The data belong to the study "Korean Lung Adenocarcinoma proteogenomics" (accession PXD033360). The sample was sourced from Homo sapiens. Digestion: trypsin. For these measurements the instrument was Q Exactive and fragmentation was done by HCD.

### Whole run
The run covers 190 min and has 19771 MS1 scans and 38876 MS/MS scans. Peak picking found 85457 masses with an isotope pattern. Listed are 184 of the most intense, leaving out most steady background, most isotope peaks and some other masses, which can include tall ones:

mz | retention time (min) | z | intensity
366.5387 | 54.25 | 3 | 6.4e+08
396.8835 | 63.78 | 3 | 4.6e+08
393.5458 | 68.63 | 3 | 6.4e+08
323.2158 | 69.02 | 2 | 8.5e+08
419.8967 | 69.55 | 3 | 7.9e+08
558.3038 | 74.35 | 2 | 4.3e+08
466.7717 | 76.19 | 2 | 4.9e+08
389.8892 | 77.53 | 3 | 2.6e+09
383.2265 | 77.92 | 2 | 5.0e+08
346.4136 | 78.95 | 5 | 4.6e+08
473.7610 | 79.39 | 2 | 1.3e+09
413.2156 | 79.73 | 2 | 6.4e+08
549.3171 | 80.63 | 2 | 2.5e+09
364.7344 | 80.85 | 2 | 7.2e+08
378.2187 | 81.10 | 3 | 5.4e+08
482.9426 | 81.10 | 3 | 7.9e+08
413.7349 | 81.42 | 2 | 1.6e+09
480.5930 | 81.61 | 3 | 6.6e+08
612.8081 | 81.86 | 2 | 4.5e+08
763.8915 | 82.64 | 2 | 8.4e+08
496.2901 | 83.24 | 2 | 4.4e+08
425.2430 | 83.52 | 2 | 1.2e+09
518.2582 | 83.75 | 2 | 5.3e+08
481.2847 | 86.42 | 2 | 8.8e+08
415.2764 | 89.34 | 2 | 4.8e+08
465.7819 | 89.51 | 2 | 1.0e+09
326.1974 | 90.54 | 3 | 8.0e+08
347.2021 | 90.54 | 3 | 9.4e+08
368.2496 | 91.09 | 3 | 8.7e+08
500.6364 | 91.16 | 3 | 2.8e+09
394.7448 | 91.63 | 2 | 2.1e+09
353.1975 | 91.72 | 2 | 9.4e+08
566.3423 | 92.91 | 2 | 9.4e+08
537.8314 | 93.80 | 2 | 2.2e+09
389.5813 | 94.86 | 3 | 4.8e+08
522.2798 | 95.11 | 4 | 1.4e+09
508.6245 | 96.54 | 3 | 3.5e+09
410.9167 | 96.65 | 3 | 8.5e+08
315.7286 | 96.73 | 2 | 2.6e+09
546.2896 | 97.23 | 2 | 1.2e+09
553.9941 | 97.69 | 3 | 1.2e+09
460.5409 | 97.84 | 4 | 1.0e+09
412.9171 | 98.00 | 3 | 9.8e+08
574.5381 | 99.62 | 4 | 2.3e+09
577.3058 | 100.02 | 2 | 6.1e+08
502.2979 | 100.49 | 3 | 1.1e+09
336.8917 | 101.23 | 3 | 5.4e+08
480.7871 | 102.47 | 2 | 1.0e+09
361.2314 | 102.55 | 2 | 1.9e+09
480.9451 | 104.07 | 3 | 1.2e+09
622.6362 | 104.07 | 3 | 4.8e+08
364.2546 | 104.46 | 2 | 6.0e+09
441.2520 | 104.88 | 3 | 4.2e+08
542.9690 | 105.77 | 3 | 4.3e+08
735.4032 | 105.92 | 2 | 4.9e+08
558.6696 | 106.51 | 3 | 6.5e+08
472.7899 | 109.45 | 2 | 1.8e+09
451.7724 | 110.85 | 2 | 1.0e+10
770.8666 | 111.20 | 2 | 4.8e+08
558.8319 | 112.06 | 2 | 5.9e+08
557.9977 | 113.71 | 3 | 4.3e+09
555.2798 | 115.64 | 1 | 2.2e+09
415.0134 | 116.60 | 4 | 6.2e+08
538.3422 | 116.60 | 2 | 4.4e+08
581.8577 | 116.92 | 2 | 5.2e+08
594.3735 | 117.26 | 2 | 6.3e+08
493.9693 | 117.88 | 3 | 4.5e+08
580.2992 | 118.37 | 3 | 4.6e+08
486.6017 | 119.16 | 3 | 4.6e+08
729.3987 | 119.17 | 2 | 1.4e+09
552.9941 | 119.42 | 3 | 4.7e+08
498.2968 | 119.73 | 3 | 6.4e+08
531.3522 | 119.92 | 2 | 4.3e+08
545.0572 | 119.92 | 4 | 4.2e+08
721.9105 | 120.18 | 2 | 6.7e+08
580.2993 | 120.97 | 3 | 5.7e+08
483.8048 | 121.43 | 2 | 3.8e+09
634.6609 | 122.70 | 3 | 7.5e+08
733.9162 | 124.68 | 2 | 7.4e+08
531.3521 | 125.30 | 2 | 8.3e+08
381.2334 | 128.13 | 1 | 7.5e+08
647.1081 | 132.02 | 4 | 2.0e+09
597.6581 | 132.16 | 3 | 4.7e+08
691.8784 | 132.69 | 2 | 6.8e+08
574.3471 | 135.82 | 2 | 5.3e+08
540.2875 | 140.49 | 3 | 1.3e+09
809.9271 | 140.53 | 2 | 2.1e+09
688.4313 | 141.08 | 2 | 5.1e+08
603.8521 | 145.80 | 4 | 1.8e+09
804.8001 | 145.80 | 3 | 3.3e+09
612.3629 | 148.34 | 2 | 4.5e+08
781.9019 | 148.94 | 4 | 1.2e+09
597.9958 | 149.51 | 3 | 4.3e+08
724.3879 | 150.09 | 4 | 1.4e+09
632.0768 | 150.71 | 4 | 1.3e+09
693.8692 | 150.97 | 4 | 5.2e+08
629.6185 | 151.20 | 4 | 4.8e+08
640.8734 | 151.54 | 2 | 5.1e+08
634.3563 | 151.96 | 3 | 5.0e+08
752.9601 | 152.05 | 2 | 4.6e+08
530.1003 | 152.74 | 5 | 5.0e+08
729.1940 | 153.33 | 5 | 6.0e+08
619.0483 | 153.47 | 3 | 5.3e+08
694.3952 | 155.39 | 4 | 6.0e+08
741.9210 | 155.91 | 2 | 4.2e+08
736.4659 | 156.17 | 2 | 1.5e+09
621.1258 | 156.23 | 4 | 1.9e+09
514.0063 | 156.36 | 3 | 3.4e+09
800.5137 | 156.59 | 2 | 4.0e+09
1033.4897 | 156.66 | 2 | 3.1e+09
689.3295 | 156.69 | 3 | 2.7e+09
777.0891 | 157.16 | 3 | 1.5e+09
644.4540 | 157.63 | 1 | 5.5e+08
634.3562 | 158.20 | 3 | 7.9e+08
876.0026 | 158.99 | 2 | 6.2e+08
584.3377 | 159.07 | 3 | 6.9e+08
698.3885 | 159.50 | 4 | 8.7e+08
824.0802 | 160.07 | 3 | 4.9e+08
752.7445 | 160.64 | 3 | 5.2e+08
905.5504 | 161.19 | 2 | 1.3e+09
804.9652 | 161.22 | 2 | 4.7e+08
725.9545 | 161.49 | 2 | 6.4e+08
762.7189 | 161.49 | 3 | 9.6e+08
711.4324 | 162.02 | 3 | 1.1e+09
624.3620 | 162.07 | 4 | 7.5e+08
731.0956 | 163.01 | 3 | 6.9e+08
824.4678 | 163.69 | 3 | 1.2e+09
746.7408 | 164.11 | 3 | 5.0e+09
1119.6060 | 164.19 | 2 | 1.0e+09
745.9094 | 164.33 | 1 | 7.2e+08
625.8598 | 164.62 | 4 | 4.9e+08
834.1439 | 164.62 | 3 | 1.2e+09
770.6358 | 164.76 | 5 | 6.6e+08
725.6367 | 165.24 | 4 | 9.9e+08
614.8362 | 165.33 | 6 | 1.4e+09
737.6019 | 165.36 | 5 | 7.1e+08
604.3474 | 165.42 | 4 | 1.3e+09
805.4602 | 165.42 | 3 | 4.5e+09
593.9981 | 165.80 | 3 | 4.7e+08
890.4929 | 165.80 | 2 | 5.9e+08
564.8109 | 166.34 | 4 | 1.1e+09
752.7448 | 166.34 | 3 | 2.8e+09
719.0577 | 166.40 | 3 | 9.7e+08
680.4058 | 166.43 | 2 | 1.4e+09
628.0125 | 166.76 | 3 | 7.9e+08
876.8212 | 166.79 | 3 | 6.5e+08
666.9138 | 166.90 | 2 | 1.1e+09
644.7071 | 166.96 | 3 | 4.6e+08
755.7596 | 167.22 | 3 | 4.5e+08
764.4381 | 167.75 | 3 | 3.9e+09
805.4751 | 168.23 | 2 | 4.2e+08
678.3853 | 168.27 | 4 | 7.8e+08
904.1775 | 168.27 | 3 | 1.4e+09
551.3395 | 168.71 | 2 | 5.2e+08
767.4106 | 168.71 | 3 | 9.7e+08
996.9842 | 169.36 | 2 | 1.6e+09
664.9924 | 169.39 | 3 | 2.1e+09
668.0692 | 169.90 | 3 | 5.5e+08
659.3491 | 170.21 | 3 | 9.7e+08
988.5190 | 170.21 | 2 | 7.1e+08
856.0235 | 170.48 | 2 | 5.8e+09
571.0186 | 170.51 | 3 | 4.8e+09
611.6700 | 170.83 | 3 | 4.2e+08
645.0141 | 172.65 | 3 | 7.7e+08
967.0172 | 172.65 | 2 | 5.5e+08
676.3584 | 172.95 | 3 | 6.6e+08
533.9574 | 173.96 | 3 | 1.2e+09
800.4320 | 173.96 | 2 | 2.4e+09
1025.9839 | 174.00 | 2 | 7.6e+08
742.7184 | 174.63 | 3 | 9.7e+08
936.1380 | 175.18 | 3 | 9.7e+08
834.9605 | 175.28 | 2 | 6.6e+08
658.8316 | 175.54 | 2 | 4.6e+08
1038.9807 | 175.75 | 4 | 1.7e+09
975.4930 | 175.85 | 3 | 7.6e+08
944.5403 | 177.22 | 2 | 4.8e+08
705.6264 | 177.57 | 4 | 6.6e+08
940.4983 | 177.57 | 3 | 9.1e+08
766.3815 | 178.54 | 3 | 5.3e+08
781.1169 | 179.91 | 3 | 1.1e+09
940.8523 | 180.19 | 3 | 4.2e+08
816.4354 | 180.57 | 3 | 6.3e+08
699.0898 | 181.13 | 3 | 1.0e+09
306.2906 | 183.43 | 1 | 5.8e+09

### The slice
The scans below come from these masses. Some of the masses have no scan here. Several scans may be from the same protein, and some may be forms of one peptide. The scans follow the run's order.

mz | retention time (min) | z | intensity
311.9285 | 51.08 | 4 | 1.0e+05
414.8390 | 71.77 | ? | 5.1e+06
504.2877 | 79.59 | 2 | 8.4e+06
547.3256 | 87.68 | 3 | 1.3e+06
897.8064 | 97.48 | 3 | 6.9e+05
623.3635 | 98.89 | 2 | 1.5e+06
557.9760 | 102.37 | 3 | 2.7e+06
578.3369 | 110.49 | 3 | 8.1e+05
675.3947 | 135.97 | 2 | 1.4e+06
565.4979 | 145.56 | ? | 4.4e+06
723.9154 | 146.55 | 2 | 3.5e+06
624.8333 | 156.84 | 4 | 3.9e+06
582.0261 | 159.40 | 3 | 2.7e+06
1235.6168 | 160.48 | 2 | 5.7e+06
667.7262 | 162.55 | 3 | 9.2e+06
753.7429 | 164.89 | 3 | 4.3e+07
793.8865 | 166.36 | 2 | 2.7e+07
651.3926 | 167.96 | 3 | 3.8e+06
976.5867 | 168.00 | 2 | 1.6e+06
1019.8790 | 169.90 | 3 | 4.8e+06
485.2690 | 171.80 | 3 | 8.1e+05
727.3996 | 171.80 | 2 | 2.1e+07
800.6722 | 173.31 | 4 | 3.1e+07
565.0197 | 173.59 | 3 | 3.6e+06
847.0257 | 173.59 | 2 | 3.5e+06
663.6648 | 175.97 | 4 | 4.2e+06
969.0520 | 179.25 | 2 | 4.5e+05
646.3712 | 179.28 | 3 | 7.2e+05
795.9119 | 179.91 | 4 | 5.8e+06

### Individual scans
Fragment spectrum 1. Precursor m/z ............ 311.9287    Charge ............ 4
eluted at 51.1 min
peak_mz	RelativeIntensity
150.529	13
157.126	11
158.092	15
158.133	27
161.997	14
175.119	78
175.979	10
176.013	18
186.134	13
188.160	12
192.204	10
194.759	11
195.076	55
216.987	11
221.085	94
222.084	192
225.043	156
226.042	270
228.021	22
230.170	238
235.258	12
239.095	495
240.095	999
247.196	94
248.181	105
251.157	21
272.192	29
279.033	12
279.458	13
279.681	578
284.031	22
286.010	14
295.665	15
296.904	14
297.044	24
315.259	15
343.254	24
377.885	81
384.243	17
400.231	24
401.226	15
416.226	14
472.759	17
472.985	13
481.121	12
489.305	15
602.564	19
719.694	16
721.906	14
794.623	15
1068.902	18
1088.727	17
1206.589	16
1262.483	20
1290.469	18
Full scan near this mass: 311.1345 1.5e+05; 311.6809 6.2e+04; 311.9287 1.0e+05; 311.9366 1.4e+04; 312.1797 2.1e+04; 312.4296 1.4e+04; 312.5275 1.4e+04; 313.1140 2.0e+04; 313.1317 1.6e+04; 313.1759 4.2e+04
Candidate: no peptide assigned

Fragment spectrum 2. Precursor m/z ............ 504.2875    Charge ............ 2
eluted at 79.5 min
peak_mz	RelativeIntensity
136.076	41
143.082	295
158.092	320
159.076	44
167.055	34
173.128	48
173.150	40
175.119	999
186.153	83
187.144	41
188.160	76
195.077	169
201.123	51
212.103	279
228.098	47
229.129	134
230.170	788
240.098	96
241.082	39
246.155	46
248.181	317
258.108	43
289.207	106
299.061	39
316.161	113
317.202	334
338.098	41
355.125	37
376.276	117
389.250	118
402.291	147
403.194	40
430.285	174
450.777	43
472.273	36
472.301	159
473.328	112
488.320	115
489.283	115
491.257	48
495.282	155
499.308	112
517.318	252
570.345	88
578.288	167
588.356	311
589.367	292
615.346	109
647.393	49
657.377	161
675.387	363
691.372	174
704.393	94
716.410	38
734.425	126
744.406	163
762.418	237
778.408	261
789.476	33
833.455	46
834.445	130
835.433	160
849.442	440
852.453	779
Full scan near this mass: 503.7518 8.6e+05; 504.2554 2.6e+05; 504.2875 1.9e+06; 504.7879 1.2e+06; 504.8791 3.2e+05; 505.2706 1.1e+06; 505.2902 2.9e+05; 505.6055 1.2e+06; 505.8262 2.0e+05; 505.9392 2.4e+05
Candidate: [TMT6plex]-SISASSAR
Confidence: 99%
Other contenders: nothing close
Source protein: Keratin, type I cytoskeletal 15 (KRT15, P19012) (or a close relative), a common contaminant
Peak identities: 175.119 y1; 246.155 y2; 491.257 y5; 578.288 y6; 691.372 y7; 317.202 b1; 430.285 b2; 517.318 b3; 588.356 b4; 675.387 b5; 762.418 b6; 833.455 b7; 158.092 y1-NH3; 229.129 y2-NH3; 316.161 y3-NH3; 403.194 y4-NH3; 499.308 b3-H2O; 570.345 b4-H2O; 657.377 b5-H2O; 744.406 b6-H2O; 289.207 a1; 402.291 a2; 647.393 a5; 734.425 a6; 495.282 precursor-H2O(2+); 159.076 int. SA; 173.128 int. IS-CO; 201.123 int. IS; 230.170 whole tag

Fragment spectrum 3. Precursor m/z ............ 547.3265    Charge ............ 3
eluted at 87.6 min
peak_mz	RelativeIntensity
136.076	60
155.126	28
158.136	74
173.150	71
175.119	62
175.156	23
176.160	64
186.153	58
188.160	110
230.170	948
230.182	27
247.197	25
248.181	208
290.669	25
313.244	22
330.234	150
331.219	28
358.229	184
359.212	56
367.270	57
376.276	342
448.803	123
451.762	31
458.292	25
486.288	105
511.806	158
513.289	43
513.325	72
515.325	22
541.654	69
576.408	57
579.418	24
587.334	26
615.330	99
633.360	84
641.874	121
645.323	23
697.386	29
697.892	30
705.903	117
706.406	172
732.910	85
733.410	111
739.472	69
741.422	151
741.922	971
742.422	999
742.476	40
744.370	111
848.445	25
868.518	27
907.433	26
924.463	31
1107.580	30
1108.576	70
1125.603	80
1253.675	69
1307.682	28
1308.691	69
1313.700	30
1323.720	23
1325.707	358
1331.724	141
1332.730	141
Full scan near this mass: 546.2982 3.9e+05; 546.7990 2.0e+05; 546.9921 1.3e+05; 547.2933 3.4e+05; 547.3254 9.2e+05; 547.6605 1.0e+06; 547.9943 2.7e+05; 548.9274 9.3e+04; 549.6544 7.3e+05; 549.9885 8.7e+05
Candidate: [TMT6plex]-QQEEYK[TMT6plex]K[TMT6plex]
Confidence: 99%
Other contenders: nothing close
Source protein: Ubiquitin-like modifier-activating enzyme 5 (UBA5, Q9GZZ9)
Peak identities: 376.276 y1; 367.270 y2(2+); 448.803 y3(2+); 513.325 y4(2+); 641.874 y6(2+); 358.229 b1; 486.288 b2; 615.330 b3; 744.370 b4; 907.433 b5; 633.360 y6-NH3(2+); 330.234 a1; 458.292 a2; 587.334 a3; 541.654 precursor-NH3(3+); 136.076 immonium Y; 230.170 whole tag

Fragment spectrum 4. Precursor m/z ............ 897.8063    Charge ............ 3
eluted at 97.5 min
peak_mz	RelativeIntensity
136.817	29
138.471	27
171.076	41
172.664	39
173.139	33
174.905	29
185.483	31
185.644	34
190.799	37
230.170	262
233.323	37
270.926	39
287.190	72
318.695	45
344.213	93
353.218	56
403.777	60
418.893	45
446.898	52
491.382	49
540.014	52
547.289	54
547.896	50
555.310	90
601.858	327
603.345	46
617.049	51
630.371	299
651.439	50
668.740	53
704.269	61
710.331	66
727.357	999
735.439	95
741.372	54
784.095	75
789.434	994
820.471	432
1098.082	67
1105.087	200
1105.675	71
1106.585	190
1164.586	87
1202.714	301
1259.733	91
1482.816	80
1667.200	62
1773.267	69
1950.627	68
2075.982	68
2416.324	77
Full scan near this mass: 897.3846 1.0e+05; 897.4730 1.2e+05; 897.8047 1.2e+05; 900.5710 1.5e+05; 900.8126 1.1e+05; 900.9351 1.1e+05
Candidate: unidentified

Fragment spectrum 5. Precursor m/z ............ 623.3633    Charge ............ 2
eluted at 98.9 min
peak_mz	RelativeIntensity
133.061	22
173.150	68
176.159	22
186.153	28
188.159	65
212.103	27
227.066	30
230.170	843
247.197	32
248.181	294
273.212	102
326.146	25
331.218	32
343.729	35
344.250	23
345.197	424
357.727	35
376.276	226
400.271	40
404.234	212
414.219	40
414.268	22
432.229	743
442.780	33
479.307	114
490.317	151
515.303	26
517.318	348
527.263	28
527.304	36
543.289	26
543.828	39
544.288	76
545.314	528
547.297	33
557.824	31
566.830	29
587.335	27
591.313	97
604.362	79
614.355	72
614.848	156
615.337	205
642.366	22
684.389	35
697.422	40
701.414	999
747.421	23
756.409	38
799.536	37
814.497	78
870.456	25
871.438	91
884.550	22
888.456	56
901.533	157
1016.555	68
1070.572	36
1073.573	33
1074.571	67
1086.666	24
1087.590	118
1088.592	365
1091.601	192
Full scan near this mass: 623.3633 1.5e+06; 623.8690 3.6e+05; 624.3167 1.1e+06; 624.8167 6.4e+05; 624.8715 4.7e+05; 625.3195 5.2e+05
Candidate: [TMT6plex]-DSLPNNK[TMT6plex]
Confidence: 99%
Other contenders: nothing close
Source protein: Regulator of nonsense transcripts 2 (UPF2, Q9HAU5)
Peak identities: 376.276 y1; 490.317 y2; 604.362 y3; 701.414 y4; 814.497 y5; 901.533 y6; 345.197 b1; 432.229 b2; 545.314 b3; 642.366 b4; 756.409 b5; 870.456 b6; 587.335 y3-NH3; 684.389 y4-NH3; 414.219 b2-H2O; 527.304 b3-H2O; 404.234 a2; 517.318 a3; 614.355 precursor-H2O(2+); 614.848 precursor-NH3(2+); 212.103 int. PN; 326.146 int. PNN; 230.170 whole tag

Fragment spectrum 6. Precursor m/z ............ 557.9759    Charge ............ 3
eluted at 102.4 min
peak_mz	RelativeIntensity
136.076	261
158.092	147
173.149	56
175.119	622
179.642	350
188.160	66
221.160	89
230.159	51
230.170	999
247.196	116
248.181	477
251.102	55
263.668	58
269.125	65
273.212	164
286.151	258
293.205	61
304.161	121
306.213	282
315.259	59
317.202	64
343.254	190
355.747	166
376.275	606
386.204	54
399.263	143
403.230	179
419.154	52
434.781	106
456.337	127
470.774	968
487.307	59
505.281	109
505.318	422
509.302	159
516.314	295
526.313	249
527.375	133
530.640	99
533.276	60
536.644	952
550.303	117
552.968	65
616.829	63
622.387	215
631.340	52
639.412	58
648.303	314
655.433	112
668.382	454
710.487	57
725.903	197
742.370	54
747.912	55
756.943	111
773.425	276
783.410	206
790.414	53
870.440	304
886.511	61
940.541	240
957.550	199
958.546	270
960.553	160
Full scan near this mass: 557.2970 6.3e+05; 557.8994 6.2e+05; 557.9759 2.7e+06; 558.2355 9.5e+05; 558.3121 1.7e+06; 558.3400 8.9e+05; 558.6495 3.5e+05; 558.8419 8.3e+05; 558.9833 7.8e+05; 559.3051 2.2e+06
Candidate: [TMT6plex]-RM[Oxidation]GIVSDYEK[TMT6plex]
Confidence: 99%
Other contenders: nothing close
Source protein: Ubiquitin-like modifier-activating enzyme 5 (UBA5, Q9GZZ9)
Peak identities: 376.275 y1; 505.318 y2; 668.382 y3; 783.410 y4; 870.440 y5; 487.307 y2-H2O; 639.412 b4-CH4SO; 940.541 b7-CH4SO; 536.644 precursor-CH4SO(3+); 136.076 immonium Y; 230.170 whole tag

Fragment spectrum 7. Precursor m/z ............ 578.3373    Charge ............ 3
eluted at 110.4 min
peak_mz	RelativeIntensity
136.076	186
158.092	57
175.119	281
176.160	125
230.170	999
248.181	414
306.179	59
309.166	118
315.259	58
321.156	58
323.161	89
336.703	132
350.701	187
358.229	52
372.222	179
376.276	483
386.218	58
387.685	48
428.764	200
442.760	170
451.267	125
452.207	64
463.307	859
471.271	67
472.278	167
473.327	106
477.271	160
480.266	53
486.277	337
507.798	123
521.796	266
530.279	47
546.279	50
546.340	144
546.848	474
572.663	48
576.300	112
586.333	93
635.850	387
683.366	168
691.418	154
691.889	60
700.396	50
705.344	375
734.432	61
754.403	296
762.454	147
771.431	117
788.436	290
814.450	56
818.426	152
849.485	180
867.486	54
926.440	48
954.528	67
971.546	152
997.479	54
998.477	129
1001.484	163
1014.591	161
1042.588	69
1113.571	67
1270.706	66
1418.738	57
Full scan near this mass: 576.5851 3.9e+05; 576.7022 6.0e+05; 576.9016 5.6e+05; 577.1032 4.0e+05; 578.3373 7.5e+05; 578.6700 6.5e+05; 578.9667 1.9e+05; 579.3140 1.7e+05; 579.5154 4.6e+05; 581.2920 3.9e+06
Candidate: [TMT6plex]-QRGEALSALDSK[TMT6plex]
Confidence: 99%
Other contenders: nothing close
Source protein: Vesicle-trafficking protein SEC22b (SEC22B, O75396)
Peak identities: 376.276 y1; 463.307 y2; 691.418 y4; 762.454 y5; 849.485 y6; 358.229 b1; 700.396 b4; 350.701 b4(2+); 771.431 b5; 386.218 b5(2+); 442.760 b6(2+); 971.546 b7; 486.277 b7(2+); 1042.588 b8; 521.796 b8(2+); 1270.706 b10; 635.850 b10(2+); 683.366 b4-NH3; 754.403 b5-NH3; 867.486 b6-NH3; 954.528 b7-NH3; 477.271 b7-H2O(2+); 1014.591 a8; 572.663 precursor-NH3(3+); 230.170 whole tag

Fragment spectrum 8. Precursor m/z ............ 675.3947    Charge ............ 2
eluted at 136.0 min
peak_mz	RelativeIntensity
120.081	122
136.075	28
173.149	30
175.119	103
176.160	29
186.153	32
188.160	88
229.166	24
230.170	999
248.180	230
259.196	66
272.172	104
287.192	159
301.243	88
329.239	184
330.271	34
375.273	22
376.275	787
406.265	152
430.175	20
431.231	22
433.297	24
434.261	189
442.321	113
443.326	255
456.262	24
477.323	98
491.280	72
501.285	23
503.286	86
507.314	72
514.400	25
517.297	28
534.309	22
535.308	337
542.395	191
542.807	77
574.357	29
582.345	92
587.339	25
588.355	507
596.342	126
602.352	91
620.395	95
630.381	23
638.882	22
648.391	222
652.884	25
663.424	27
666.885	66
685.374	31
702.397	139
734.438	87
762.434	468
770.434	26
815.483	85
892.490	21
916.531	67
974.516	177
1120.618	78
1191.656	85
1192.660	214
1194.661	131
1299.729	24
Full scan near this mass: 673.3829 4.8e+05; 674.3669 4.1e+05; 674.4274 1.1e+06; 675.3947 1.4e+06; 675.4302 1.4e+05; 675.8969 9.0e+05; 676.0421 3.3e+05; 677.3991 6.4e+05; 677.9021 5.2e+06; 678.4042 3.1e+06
Candidate: [TMT6plex]-GFTLNPDK[TMT6plex]
Confidence: 99%
Other contenders: nothing close
Source protein: Matrilin-2 (MATN2, O00339)
Peak identities: 376.275 y1; 588.355 y3; 702.397 y4; 815.483 y5; 916.531 y6; 287.192 b1; 434.261 b2; 535.308 b3; 648.391 b4; 762.434 b5; 974.516 b7; 685.374 y4-NH3; 517.297 b3-H2O; 630.381 b4-H2O; 259.196 a1; 406.265 a2; 507.314 a3; 620.395 a4; 734.438 a5; 666.885 precursor-NH3(2+); 120.081 immonium F; 230.170 whole tag

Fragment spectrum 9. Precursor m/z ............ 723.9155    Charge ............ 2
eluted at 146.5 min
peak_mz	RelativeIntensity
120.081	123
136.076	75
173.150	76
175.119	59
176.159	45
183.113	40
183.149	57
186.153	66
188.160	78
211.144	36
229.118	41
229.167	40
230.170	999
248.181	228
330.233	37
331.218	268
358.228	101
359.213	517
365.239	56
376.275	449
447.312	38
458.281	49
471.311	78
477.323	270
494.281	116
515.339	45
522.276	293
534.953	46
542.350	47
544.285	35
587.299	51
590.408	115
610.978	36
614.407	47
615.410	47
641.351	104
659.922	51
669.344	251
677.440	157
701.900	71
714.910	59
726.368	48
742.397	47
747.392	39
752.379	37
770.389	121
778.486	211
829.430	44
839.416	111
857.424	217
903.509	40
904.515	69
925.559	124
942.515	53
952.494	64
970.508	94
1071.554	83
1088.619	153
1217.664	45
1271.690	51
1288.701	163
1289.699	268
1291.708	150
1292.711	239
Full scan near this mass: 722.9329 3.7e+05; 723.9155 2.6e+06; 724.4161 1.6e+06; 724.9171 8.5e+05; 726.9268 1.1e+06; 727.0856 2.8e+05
Candidate: [TMT6plex]-EYFTSLTK[TMT6plex]
Confidence: 99%
Other contenders: nothing close
Source protein: Regulator of nonsense transcripts 2 (UPF2, Q9HAU5)
Peak identities: 376.275 y1; 477.323 y2; 590.408 y3; 677.440 y4; 778.486 y5; 925.559 y6; 1088.619 y7; 359.213 b1; 522.276 b2; 669.344 b3; 770.389 b4; 857.424 b5; 970.508 b6; 1071.554 b7; 752.379 b4-H2O; 839.416 b5-H2O; 952.494 b6-H2O; 331.218 a1; 494.281 a2; 641.351 a3; 742.397 a4; 829.430 a5; 942.515 a6; 714.910 precursor-H2O(2+); 120.081 immonium F; 136.076 immonium Y; 230.170 whole tag

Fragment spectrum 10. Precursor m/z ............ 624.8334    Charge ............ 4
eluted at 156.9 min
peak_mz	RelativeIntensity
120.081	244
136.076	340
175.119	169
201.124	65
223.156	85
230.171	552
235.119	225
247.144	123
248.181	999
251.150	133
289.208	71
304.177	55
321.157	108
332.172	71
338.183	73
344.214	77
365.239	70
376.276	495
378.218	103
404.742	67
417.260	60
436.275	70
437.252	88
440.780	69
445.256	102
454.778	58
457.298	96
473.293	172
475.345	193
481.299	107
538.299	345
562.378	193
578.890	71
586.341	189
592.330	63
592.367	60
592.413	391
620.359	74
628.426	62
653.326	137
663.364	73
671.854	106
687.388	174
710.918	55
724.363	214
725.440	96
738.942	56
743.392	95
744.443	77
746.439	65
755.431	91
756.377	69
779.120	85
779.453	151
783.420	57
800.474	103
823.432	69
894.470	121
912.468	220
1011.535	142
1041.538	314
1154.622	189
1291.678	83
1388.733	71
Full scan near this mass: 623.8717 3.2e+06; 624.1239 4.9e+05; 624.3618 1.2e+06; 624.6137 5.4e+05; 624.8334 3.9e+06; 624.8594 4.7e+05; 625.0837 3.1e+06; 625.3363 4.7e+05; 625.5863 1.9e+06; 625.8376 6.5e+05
Candidate: [TMT6plex]-GVSFYEVPPHLFAVADTVYR
Confidence: 99%
Other contenders: nothing close
Source protein: Unconventional myosin-Ic (MYO1C, O00159)
Peak identities: 175.119 y1; 338.183 y2; 437.252 y3; 538.299 y4; 653.326 y5; 724.363 y6; 823.432 y7; 894.470 y8; 1041.538 y9; 1154.622 y10; 1291.678 y11; 1388.733 y12; 743.392 y13(2+); 473.293 b3; 620.359 b4; 783.420 b5; 912.468 b6; 1011.535 b7; 671.854 b10(2+); 321.157 y2-NH3; 592.367 a4; 755.431 a5; 332.172 int. PPH; 445.256 int. PPHL; 663.364 int. PPHLFA; 120.081 immonium F; 136.076 immonium Y; 230.171 whole tag

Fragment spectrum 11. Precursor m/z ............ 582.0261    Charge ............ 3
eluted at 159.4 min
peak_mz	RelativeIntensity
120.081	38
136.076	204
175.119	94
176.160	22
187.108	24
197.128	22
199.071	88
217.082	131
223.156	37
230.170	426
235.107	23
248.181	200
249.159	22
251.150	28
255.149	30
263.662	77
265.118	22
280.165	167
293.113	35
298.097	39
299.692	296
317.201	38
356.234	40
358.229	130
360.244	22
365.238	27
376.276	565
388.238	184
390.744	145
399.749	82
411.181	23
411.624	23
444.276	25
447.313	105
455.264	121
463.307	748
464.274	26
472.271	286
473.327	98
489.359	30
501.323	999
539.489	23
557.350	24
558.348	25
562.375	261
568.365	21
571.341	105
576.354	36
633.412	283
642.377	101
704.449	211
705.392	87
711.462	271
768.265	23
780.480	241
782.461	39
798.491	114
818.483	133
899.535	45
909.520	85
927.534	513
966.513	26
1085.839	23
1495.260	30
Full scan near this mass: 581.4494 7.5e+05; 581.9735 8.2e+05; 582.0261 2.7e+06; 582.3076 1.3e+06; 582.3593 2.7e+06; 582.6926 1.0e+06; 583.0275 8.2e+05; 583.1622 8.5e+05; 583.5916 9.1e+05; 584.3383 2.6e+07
Candidate: [TMT6plex]-SALPISEIAAVSK[TMT6plex]
Confidence: 99%
Other contenders: nothing close
Source protein: Trifunctional enzyme subunit alpha, mitochondrial (HADHA, P40939)
Peak identities: 376.276 y1; 463.307 y2; 562.375 y3; 633.412 y4; 704.449 y5; 317.201 b1; 388.238 b2; 501.323 b3; 711.462 b5; 798.491 b6; 927.534 b7; 780.480 b6-H2O; 909.520 b7-H2O; 360.244 a2; 473.327 a3; 899.535 a7; 576.354 precursor-NH3(3+); 187.108 int. VS; 199.071 int. SE-H2O; 217.082 int. SE; 230.170 whole tag

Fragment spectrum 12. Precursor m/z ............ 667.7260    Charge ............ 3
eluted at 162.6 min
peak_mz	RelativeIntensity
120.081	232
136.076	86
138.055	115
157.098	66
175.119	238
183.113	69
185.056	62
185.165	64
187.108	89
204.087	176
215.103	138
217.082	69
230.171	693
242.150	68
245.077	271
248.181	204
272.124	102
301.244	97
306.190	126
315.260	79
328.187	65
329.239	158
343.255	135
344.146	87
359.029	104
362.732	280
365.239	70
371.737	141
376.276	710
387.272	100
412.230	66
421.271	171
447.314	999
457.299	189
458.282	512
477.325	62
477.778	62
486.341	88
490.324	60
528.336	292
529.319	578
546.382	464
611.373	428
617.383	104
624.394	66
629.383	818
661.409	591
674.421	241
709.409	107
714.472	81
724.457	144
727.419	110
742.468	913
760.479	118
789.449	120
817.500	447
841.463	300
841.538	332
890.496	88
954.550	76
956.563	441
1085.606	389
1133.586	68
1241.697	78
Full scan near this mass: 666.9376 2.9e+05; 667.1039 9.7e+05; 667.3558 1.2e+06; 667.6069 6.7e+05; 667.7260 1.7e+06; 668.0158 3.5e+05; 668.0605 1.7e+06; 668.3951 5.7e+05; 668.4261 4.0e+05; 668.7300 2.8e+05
Candidate: [TMT6plex]-VGAATLVDEVGVDVAK[TMT6plex]
Confidence: 99%
Other contenders: nothing close
Source protein: Trifunctional enzyme subunit alpha, mitochondrial (HADHA, P40939)
Peak identities: 376.276 y1; 447.314 y2; 546.382 y3; 661.409 y4; 760.479 y5; 817.500 y6; 329.239 b1; 457.299 b3; 528.336 b4; 629.383 b5; 742.468 b6; 841.538 b7; 956.563 b8; 1085.606 b9; 1241.697 b11; 371.737 y5-H2O(2+); 611.373 b5-H2O; 724.457 b6-H2O; 301.244 a1; 714.472 a6; 157.098 int. VG; 187.108 int. VD-CO; 215.103 int. VD; 217.082 int. DE-CO; 245.077 int. DE; 272.124 int. GVD; 328.187 int. LVD; 344.146 int. VDE; 230.171 whole tag

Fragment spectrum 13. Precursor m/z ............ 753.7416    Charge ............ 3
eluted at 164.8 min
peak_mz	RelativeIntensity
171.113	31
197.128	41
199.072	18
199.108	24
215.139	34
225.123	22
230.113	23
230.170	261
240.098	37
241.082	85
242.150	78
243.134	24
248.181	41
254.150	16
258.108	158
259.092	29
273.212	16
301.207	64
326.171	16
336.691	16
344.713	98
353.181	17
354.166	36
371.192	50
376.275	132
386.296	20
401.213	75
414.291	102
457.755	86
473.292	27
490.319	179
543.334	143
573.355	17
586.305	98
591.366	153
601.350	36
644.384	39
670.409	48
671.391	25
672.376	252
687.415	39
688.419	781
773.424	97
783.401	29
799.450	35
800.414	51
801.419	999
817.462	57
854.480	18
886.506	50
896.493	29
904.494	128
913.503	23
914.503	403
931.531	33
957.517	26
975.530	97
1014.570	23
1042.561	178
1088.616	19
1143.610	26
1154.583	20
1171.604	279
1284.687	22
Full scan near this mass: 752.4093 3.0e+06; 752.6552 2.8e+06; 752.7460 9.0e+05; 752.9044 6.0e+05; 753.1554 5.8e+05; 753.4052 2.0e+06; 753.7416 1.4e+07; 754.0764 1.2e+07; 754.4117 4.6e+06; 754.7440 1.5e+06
Candidate: [TMT6plex]-AIEEELQEIASEPTNK[TMT6plex]
Confidence: 99%
Other contenders: nothing close
Source protein: Matrilin-2 (MATN2, O00339)
Peak identities: 376.275 y1; 490.319 y2; 591.366 y3; 688.419 y4; 344.713 y4(2+); 817.462 y5; 904.494 y6; 975.530 y7; 1088.616 y8; 301.207 b1; 414.291 b2; 543.334 b3; 672.376 b4; 801.419 b5; 914.503 b6; 1042.561 b7; 1171.604 b8; 1284.687 b9; 473.292 y2-NH3; 573.355 y3-H2O; 670.409 y4-H2O; 671.391 y4-NH3; 799.450 y5-H2O; 957.517 y7-H2O; 783.401 b5-H2O; 896.493 b6-H2O; 1154.583 b8-NH3; 273.212 a1; 386.296 a2; 644.384 a4; 773.424 a5; 886.506 a6; 1014.570 a7; 1143.610 a8; 171.113 int. PT-CO; 199.108 int. PT; 215.139 int. IE-CO; 225.123 int. IE-H2O; 230.113 int. QE-CO; 240.098 int. QE-H2O; 241.082 int. EE-H2O; 242.150 int. LQ; 243.134 int. IE; 258.108 int. QE; 259.092 int. EE; 353.181 int. ELQ-H2O; 371.192 int. ELQ; 230.170 whole tag

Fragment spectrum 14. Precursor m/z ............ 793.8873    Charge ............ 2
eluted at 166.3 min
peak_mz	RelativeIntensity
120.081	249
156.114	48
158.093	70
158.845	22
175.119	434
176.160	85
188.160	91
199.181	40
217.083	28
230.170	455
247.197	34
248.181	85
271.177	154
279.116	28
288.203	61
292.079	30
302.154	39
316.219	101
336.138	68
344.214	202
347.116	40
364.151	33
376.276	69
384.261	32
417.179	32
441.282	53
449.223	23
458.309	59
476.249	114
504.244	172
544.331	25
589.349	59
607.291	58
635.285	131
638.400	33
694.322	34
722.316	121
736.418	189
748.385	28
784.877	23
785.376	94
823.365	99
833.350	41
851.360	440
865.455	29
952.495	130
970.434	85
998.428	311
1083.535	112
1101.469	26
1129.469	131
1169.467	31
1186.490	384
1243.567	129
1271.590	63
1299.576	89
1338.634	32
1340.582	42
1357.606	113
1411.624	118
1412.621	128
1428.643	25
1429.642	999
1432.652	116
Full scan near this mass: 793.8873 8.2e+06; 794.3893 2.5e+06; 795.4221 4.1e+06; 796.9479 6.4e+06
Candidate: [TMT6plex]-NC[Carbamidomethyl]MSEFMGLIR
Confidence: 99%
Other contenders: nothing close
Source protein: Homogentisate 1,2-dioxygenase (HGD, Q93099)
Peak identities: 175.119 y1; 288.203 y2; 458.309 y4; 589.349 y5; 736.418 y6; 865.455 y7; 952.495 y8; 1083.535 y9; 1243.567 y10; 344.214 b1; 504.244 b2; 635.285 b3; 722.316 b4; 851.360 b5; 998.428 b6; 1129.469 b7; 1186.490 b8; 1299.576 b9; 158.093 y1-NH3; 271.177 y2-NH3; 384.261 y3-NH3; 441.282 y4-NH3; 833.350 b5-H2O; 1169.467 b8-NH3; 316.219 a1; 476.249 a2; 607.291 a3; 694.322 a4; 823.365 a5; 970.434 a6; 1101.469 a7; 784.877 precursor-H2O(2+); 785.376 precursor-NH3(2+); 217.083 int. SE; 279.116 int. FM; 292.079 int. C[Carbamidomethyl]M; 302.154 int. MGL; 336.138 int. FMG; 364.151 int. SEF; 449.223 int. FMGL; 120.081 immonium F; 230.170 whole tag

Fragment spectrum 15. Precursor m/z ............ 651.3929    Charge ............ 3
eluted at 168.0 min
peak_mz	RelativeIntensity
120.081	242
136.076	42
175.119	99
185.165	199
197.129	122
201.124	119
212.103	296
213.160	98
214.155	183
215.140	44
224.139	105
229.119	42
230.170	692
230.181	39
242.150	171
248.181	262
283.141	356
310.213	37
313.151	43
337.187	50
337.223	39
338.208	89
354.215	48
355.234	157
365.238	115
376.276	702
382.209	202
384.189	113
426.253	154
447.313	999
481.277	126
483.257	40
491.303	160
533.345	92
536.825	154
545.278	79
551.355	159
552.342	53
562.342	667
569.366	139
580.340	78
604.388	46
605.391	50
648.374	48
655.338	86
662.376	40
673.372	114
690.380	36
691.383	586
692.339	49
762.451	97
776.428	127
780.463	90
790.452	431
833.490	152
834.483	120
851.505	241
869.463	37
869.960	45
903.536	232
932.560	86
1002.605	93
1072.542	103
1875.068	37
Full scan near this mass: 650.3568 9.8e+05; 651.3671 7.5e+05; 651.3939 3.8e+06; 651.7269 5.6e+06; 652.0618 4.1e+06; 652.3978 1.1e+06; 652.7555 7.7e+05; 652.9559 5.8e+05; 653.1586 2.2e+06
Candidate: QLLLTPNAVVIVEDAK[TMT6plex]
Confidence: 99%
Other contenders: nothing close
Source protein: Unconventional myosin-Ic (MYO1C, O00159)
Peak identities: 376.276 y1; 447.313 y2; 562.342 y3; 691.383 y4; 790.452 y5; 903.536 y6; 1002.605 y7; 242.150 b2; 355.234 b3; 569.366 b5; 780.463 b7; 851.505 b8; 673.372 y4-H2O; 337.187 y4-H2O(2+); 224.139 b2-H2O; 337.223 b3-H2O; 338.208 b3-NH3; 551.355 b5-H2O; 552.342 b5-NH3; 762.451 b7-H2O; 833.490 b8-H2O; 932.560 b9-H2O; 214.155 a2; 185.165 int. VI-CO; 197.129 int. LT-H2O; 201.124 int. VE-CO; 212.103 int. PN; 213.160 int. VI; 215.140 int. LT; 229.119 int. VE; 283.141 int. PNA; 313.151 int. TPN; 382.209 int. PNAV; 384.189 int. TPNA; 481.277 int. PNAVV; 230.170 whole tag

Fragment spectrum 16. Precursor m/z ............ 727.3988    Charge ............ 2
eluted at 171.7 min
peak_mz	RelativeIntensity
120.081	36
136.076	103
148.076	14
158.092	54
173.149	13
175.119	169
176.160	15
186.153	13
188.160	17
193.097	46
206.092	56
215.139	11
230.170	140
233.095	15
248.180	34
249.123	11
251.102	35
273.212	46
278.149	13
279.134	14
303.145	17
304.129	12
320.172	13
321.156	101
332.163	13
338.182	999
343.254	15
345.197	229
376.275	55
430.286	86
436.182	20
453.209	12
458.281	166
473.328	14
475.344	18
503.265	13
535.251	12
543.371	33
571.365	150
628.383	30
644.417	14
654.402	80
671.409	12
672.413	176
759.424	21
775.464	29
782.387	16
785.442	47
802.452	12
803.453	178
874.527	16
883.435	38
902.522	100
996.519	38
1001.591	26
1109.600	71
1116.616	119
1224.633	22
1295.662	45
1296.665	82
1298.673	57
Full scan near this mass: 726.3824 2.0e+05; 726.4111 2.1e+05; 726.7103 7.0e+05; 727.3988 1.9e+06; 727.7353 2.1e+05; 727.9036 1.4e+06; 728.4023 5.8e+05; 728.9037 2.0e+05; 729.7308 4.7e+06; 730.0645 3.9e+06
Candidate: [TMT6plex]-DLLTMVVDYR
Confidence: 99%
Other contenders: nothing close
Source protein: Astrocytic phosphoprotein PEA-15 (PEA15, Q15121)
Peak identities: 175.119 y1; 338.182 y2; 453.209 y3; 782.387 y6; 883.435 y7; 996.519 y8; 1109.600 y9; 345.197 b1; 458.281 b2; 571.365 b3; 672.413 b4; 803.453 b5; 902.522 b6; 1001.591 b7; 1116.616 b8; 158.092 y1-NH3; 320.172 y2-H2O; 321.156 y2-NH3; 436.182 y3-NH3; 535.251 y4-NH3; 654.402 b4-H2O; 785.442 b5-H2O; 430.286 a2; 543.371 a3; 644.417 a4; 874.527 a6; 215.139 int. LT; 233.095 int. TM; 332.163 int. TMV; 136.076 immonium Y; 230.170 whole tag

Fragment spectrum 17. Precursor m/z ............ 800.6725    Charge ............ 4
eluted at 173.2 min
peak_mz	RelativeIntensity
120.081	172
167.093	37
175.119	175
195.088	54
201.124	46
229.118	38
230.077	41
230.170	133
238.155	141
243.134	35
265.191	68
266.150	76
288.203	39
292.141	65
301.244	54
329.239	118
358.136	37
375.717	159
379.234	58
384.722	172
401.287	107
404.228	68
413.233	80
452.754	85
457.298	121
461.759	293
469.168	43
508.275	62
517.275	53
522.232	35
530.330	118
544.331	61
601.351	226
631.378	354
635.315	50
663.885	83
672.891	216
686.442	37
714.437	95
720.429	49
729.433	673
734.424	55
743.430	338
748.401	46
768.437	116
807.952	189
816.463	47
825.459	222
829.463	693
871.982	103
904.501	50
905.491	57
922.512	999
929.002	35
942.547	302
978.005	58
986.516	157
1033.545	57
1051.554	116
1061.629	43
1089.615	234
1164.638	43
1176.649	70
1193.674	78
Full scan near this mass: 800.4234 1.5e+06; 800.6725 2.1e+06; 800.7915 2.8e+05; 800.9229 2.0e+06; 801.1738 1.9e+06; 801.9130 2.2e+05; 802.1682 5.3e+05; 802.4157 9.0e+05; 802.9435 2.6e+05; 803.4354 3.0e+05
Candidate: [TMT6plex]-VQSGLDLFSM[Oxidation]LLEQNDLEPGHTELLR
Confidence: 90%
Other contenders: nothing close
Source protein: FAS-associated death domain protein (FADD, Q13158)
Peak identities: 175.119 y1; 288.203 y2; 401.287 y3; 530.330 y4; 631.378 y5; 768.437 y6; 384.722 y6(2+); 825.459 y7; 413.233 y7(2+); 922.512 y8; 461.759 y8(2+); 1051.554 y9; 1164.638 y10; 329.239 b1; 457.298 b2; 544.331 b3; 601.351 b4; 714.437 b5; 829.463 b6; 942.547 b7; 1089.615 b8; 1176.649 b9; 375.717 y6-H2O(2+); 404.228 y7-H2O(2+); 904.501 y8-H2O; 905.491 y8-NH3; 452.754 y8-H2O(2+); 1033.545 y9-H2O; 517.275 y9-H2O(2+); 301.244 a1; 686.442 a5; 167.093 int. GH-CO; 195.088 int. GH; 201.124 int. LD-CO; 229.118 int. LD; 230.077 int. ND; 243.134 int. LE; 292.141 int. PGH; 358.136 int. QND; 522.232 int. PGHTE; 635.315 int. PGHTEL; 120.081 immonium F; 230.170 whole tag

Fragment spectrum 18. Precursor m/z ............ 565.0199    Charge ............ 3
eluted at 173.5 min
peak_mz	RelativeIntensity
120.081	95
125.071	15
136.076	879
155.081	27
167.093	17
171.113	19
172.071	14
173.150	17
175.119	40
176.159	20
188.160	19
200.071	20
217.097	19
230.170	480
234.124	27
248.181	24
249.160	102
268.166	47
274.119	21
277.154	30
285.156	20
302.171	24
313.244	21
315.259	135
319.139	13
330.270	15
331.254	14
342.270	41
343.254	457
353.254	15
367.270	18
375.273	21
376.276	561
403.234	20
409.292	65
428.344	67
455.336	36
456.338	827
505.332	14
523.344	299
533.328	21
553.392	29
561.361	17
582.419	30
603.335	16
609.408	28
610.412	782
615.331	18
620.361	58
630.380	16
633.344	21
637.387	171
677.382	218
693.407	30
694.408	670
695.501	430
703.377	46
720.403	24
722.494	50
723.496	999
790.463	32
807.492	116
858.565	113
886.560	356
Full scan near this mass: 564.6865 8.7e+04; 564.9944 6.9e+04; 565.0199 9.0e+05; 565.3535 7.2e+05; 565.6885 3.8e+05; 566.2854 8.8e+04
Candidate: [TMT6plex]-ILPGLYIGNFK[TMT6plex]
Confidence: 99%
Other contenders: nothing close
Source protein: Dual specificity protein phosphatase 22 (DUSP22, Q9NRW4)
Peak identities: 376.276 y1; 523.344 y2; 637.387 y3; 694.408 y4; 807.492 y5; 343.254 b1; 456.338 b2; 553.392 b3; 610.412 b4; 723.496 b5; 886.560 b6; 505.332 y2-H2O; 620.361 y3-NH3; 677.382 y4-NH3; 790.463 y5-NH3; 315.259 a1; 428.344 a2; 582.419 a4; 695.501 a5; 858.565 a6; 155.081 int. PG; 171.113 int. GL; 172.071 int. GN; 249.160 int. LY-CO; 268.166 int. LPG; 277.154 int. LY; 285.156 int. IGN; 319.139 int. GNF; 120.081 immonium F; 136.076 immonium Y; 230.170 whole tag

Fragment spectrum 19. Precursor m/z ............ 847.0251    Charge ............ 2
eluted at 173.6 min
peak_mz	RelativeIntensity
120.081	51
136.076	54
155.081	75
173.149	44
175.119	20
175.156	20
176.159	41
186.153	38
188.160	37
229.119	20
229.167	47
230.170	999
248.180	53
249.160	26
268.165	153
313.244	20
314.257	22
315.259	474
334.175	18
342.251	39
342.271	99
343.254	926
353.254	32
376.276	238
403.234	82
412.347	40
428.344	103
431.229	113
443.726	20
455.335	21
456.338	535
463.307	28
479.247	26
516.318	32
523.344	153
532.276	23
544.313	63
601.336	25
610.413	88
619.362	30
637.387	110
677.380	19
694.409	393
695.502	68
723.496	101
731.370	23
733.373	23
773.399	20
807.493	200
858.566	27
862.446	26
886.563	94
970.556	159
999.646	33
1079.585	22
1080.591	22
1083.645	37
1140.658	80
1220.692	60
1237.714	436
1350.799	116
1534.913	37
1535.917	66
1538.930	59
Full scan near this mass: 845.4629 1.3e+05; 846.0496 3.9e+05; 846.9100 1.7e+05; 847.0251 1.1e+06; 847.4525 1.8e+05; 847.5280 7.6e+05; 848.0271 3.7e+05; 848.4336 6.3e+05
Same neutral mass as scan 18, in a different charge state and at about the same time. Shared peaks include scan 18's b4, b5, b6, y1, y2, y3, y4 and y5.
Candidate: [TMT6plex]-ILPGLYIGNFK[TMT6plex]
Confidence: 99%
Other contenders: nothing close
Source protein: Dual specificity protein phosphatase 22 (DUSP22, Q9NRW4)
Peak identities: 376.276 y1; 523.344 y2; 637.387 y3; 694.409 y4; 807.493 y5; 970.556 y6; 1083.645 y7; 1140.658 y8; 1237.714 y9; 619.362 y9(2+); 1350.799 y10; 343.254 b1; 456.338 b2; 610.413 b4; 723.496 b5; 886.563 b6; 999.646 b7; 677.380 y4-NH3; 1220.692 y9-NH3; 315.259 a1; 428.344 a2; 695.502 a5; 858.566 a6; 155.081 int. PG; 268.165 int. LPG; 334.175 int. GLY; 431.229 int. PGLY; 544.313 int. PGLYI; 601.336 int. PGLYIG; 120.081 immonium F; 136.076 immonium Y; 230.170 whole tag

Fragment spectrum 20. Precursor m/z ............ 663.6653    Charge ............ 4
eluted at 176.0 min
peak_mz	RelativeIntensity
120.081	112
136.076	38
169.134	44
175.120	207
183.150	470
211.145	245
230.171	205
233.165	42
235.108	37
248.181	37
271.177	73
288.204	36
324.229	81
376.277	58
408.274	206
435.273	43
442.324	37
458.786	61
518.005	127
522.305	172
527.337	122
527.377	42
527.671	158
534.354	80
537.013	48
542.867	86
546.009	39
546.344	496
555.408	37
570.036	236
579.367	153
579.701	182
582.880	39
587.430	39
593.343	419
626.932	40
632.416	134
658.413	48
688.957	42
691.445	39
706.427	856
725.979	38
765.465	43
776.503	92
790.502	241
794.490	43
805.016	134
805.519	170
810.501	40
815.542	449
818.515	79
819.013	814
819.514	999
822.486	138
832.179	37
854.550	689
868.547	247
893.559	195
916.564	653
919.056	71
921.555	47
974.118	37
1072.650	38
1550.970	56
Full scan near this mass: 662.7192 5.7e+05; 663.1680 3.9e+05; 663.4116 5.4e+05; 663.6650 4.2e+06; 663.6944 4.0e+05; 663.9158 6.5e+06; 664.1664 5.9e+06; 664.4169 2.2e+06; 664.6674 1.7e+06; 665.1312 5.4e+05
Candidate: [TMT6plex]-K[TMT6plex]IDLRPVLGEGVPILASFLR
Confidence: 99%
Other contenders: nothing close
Source protein: Cullin-associated NEDD8-dissociated protein 1 (CAND1, Q86VP6)
Peak identities: 175.120 y1; 288.204 y2; 435.273 y3; 522.305 y4; 593.343 y5; 706.427 y6; 819.514 y7; 916.564 y8; 458.786 y8(2+); 1072.650 y10; 919.056 y17(2+); 587.430 b1; 815.542 b3; 408.274 b3(2+); 542.867 b5(2+); 725.979 b9(2+); 790.502 b10(2+); 527.337 b10(3+); 819.013 b11(2+); 546.344 b11(3+); 868.547 b12(2+); 579.367 b12(3+); 271.177 y2-NH3; 534.354 b5-NH3(2+); 582.880 b6-NH3(2+); 632.416 b7-NH3(2+); 688.957 b8-NH3(2+); 810.501 b11-NH3(2+); 183.150 int. PI-CO; 211.145 int. PI; 235.108 int. SF; 324.229 int. PIL; 120.081 immonium F; 230.171 whole tag; 527.671 b10(3+) iso1; 579.701 b12(3+) iso1

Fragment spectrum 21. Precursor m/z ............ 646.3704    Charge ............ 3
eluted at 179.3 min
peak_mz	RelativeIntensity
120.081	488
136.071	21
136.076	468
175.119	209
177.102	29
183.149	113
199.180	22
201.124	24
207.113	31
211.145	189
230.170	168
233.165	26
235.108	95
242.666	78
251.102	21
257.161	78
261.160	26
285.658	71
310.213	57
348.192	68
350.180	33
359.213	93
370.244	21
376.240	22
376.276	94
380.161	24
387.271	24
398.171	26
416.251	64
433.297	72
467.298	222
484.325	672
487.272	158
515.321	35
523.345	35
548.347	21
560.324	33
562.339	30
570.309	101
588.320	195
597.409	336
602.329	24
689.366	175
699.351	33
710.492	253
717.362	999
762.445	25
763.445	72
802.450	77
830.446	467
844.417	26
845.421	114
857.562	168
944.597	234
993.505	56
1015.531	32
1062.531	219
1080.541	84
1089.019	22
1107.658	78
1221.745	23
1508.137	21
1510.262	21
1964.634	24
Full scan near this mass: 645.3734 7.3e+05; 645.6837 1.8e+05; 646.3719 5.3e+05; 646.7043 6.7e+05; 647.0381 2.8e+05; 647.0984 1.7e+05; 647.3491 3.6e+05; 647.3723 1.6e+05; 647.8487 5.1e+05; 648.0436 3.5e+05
Candidate: [TMT6plex]-EQTEIYSFLIPLVR
Confidence: 99%
Other contenders: nothing close
Source protein: Neurobeachin-like protein 1 (NBEAL1, Q6ZS30)
Peak identities: 175.119 y1; 387.271 y3; 484.325 y4; 242.666 y4(2+); 597.409 y5; 710.492 y6; 857.562 y7; 944.597 y8; 1107.658 y9; 359.213 b1; 487.272 b2; 588.320 b3; 717.362 b4; 830.446 b5; 993.505 b6; 1080.541 b7; 257.161 y2-NH3; 370.244 y3-NH3; 467.298 y4-NH3; 570.309 b3-H2O; 699.351 b4-H2O; 1062.531 b7-H2O; 560.324 a3; 689.366 a4; 802.450 a5; 183.149 int. IP-CO; 207.113 int. SF-CO; 211.145 int. IP; 233.165 int. FL-CO; 235.108 int. SF; 251.102 int. YS; 261.160 int. FL; 310.213 int. PLV; 348.192 int. SFL; 380.161 int. YSF-H2O; 398.171 int. YSF; 120.081 immonium F; 136.076 immonium Y; 230.170 whole tag

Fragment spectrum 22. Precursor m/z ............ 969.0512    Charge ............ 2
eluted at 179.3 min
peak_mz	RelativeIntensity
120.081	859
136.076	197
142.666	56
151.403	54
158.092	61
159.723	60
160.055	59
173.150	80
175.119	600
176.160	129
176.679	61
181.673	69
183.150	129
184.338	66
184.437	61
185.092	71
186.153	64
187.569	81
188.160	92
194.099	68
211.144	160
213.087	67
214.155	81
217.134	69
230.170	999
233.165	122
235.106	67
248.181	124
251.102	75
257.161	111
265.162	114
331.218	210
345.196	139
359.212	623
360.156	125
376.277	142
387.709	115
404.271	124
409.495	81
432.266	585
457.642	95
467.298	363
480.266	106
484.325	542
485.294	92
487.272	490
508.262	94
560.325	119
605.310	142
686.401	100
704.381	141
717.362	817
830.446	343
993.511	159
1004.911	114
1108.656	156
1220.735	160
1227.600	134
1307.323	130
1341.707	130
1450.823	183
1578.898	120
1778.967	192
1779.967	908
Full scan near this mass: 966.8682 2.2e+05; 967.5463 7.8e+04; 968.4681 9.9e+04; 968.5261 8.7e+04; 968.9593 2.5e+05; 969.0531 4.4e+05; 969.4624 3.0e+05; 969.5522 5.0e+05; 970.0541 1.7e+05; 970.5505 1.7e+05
Same neutral mass as scan 21, in a different charge state and at about the same time. Shared peaks include that scan's b1, b2, b4, b5, b6, y1 and y4.
Candidate: [TMT6plex]-EQTEIYSFLIPLVR
Confidence: 99%
Other contenders: nothing close
Source protein: Neurobeachin-like protein 1 (NBEAL1, Q6ZS30)
Peak identities: 175.119 y1; 484.325 y4; 1220.735 y10; 1450.823 y12; 1578.898 y13; 359.212 b1; 487.272 b2; 717.362 b4; 830.446 b5; 993.511 b6; 1227.600 b8; 158.092 y1-NH3; 257.161 y2-NH3; 467.298 y4-NH3; 331.218 a1; 560.325 a3; 183.150 int. IP-CO; 211.144 int. IP; 235.106 int. SF; 251.102 int. YS; 120.081 immonium F; 136.076 immonium Y; 230.170 whole tag

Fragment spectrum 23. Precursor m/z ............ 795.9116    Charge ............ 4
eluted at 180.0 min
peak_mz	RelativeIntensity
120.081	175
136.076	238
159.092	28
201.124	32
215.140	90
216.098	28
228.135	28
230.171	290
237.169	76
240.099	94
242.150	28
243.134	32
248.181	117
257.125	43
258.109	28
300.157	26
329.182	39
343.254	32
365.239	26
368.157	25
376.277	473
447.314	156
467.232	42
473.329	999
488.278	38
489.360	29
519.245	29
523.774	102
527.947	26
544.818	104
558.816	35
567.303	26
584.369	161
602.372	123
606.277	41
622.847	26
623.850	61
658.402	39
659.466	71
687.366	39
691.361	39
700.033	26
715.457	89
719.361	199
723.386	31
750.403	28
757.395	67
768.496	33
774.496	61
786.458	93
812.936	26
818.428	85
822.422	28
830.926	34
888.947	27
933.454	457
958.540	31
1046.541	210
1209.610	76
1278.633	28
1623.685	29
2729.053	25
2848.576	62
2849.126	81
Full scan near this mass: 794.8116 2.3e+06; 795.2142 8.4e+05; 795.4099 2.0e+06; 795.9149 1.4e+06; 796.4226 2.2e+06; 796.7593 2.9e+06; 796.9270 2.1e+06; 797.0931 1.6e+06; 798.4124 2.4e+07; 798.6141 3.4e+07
Candidate: [TMT6plex]-C[Carbamidomethyl]ESLVDIYSQLQ[Deamidated]QEVGAAGGELEPK[TMT6plex] via the M+1 peak
Confidence: 25%
Other contenders: [TMT6plex]-C[Carbamidomethyl]ESLVDIYSQ[Deamidated]LQQEVGAAGGELEPK[TMT6plex] via the M+1 peak (20%); [TMT6plex]-C[Carbamidomethyl]ESLVDIYSQLQQEVGAAGGELEPK[TMT6plex] via the M+2 peak (20%); [TMT6plex]-C[Carbamidomethyl]ESLVDIYSQLQQ[Deamidated]EVGAAGGELEPK[TMT6plex] via the M+1 peak (20%)
Deamidation and a 13C precursor both add about 1 Da.
Source protein: Signal transducer and activator of transcription 6 (STAT6, P42226)
Peak identities, assuming the first: 376.277 y1; 473.329 y2; 237.169 y2(2+); 602.372 y3; 715.457 y4; 958.540 y7; 519.245 b2; 606.277 b3; 719.361 b4; 818.428 b5; 933.454 b6; 1046.541 b7; 1209.610 b8; 1278.633 b9-H2O; 691.361 a4; 201.124 int. SL; 215.140 int. LQ[Deamidated]-CO; 216.098 int. SQ; 228.135 int. VGA; 242.150 int. QL; 243.134 int. LQ[Deamidated]; 257.125 int. GAAG; 258.109 int. Q[Deamidated]Q; 300.157 int. GEL; 329.182 int. SQL; 136.076 immonium Y; 230.171 whole tag

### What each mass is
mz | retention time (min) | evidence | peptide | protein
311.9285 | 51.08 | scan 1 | unknown | -
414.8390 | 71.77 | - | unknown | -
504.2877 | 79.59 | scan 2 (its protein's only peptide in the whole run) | [TMT6plex]-SISASSAR | KRT15 (or a close relative), a contaminant (rests on one peptide)
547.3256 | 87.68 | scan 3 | [TMT6plex]-QQEEYK[TMT6plex]K[TMT6plex] | UBA5
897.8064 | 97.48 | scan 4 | unknown | -
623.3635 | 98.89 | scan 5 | [TMT6plex]-DSLPNNK[TMT6plex] | UPF2
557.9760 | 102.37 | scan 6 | [TMT6plex]-RM[Oxidation]GIVSDYEK[TMT6plex] | UBA5
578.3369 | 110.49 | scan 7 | [TMT6plex]-QRGEALSALDSK[TMT6plex] | SEC22B
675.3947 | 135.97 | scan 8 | [TMT6plex]-GFTLNPDK[TMT6plex] | MATN2
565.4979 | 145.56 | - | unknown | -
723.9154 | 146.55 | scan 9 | [TMT6plex]-EYFTSLTK[TMT6plex] | UPF2
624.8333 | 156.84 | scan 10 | [TMT6plex]-GVSFYEVPPHLFAVADTVYR | MYO1C
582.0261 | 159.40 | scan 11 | [TMT6plex]-SALPISEIAAVSK[TMT6plex] | HADHA
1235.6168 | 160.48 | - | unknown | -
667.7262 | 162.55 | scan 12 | [TMT6plex]-VGAATLVDEVGVDVAK[TMT6plex] | HADHA
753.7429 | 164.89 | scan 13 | [TMT6plex]-AIEEELQEIASEPTNK[TMT6plex] | MATN2
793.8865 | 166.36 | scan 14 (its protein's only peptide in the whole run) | [TMT6plex]-NC[Carbamidomethyl]MSEFMGLIR | HGD (rests on one peptide)
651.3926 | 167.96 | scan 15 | QLLLTPNAVVIVEDAK[TMT6plex] | MYO1C
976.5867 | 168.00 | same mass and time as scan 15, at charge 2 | QLLLTPNAVVIVEDAK[TMT6plex] | MYO1C
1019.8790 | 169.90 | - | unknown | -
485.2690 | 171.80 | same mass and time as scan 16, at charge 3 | [TMT6plex]-DLLTMVVDYR | PEA15
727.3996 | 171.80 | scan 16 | [TMT6plex]-DLLTMVVDYR | PEA15
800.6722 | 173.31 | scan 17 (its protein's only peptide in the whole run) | [TMT6plex]-VQSGLDLFSM[Oxidation]LLEQNDLEPGHTELLR | FADD (rests on one peptide)
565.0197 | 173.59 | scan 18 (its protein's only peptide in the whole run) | [TMT6plex]-ILPGLYIGNFK[TMT6plex] | DUSP22 (rests on one peptide)
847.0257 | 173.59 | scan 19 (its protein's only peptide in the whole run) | [TMT6plex]-ILPGLYIGNFK[TMT6plex] | DUSP22 (rests on one peptide)
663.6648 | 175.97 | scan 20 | [TMT6plex]-K[TMT6plex]IDLRPVLGEGVPILASFLR | CAND1
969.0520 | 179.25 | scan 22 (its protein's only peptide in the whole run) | [TMT6plex]-EQTEIYSFLIPLVR | NBEAL1 (rests on one peptide)
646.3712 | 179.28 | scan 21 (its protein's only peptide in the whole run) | [TMT6plex]-EQTEIYSFLIPLVR | NBEAL1 (rests on one peptide)
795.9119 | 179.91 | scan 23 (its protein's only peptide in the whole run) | [TMT6plex]-C[Carbamidomethyl]ESLVDIYSQLQ[Deamidated]QEVGAAGGELEPK[TMT6plex] via the M+1 peak (uncertain) | STAT6 (rests on one peptide)

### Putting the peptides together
- Scans 3 and 6: 2 peptides of Ubiquitin-like modifier-activating enzyme 5 (UBA5, Q9GZZ9). These scans cover residues 61-70 and 311-317 of its 404 residues.
- Scans 5 and 9: 2 peptides of Regulator of nonsense transcripts 2 (UPF2, Q9HAU5). These scans cover residues 15-21 and 358-365 of its 1272 residues.
- Scans 8 and 13: 2 peptides of Matrilin-2 (MATN2, O00339). These scans cover residues 390-397 and 797-812 of its 956 residues.
- Scans 10 and 15: 2 peptides of Unconventional myosin-Ic (MYO1C, O00159). These scans cover residues 106-125 and 939-954 of its 1063 residues.
- Scans 11 and 12: 2 peptides of Trifunctional enzyme subunit alpha, mitochondrial (HADHA, P40939). These scans cover residues 477-489 and 582-597 of its 763 residues.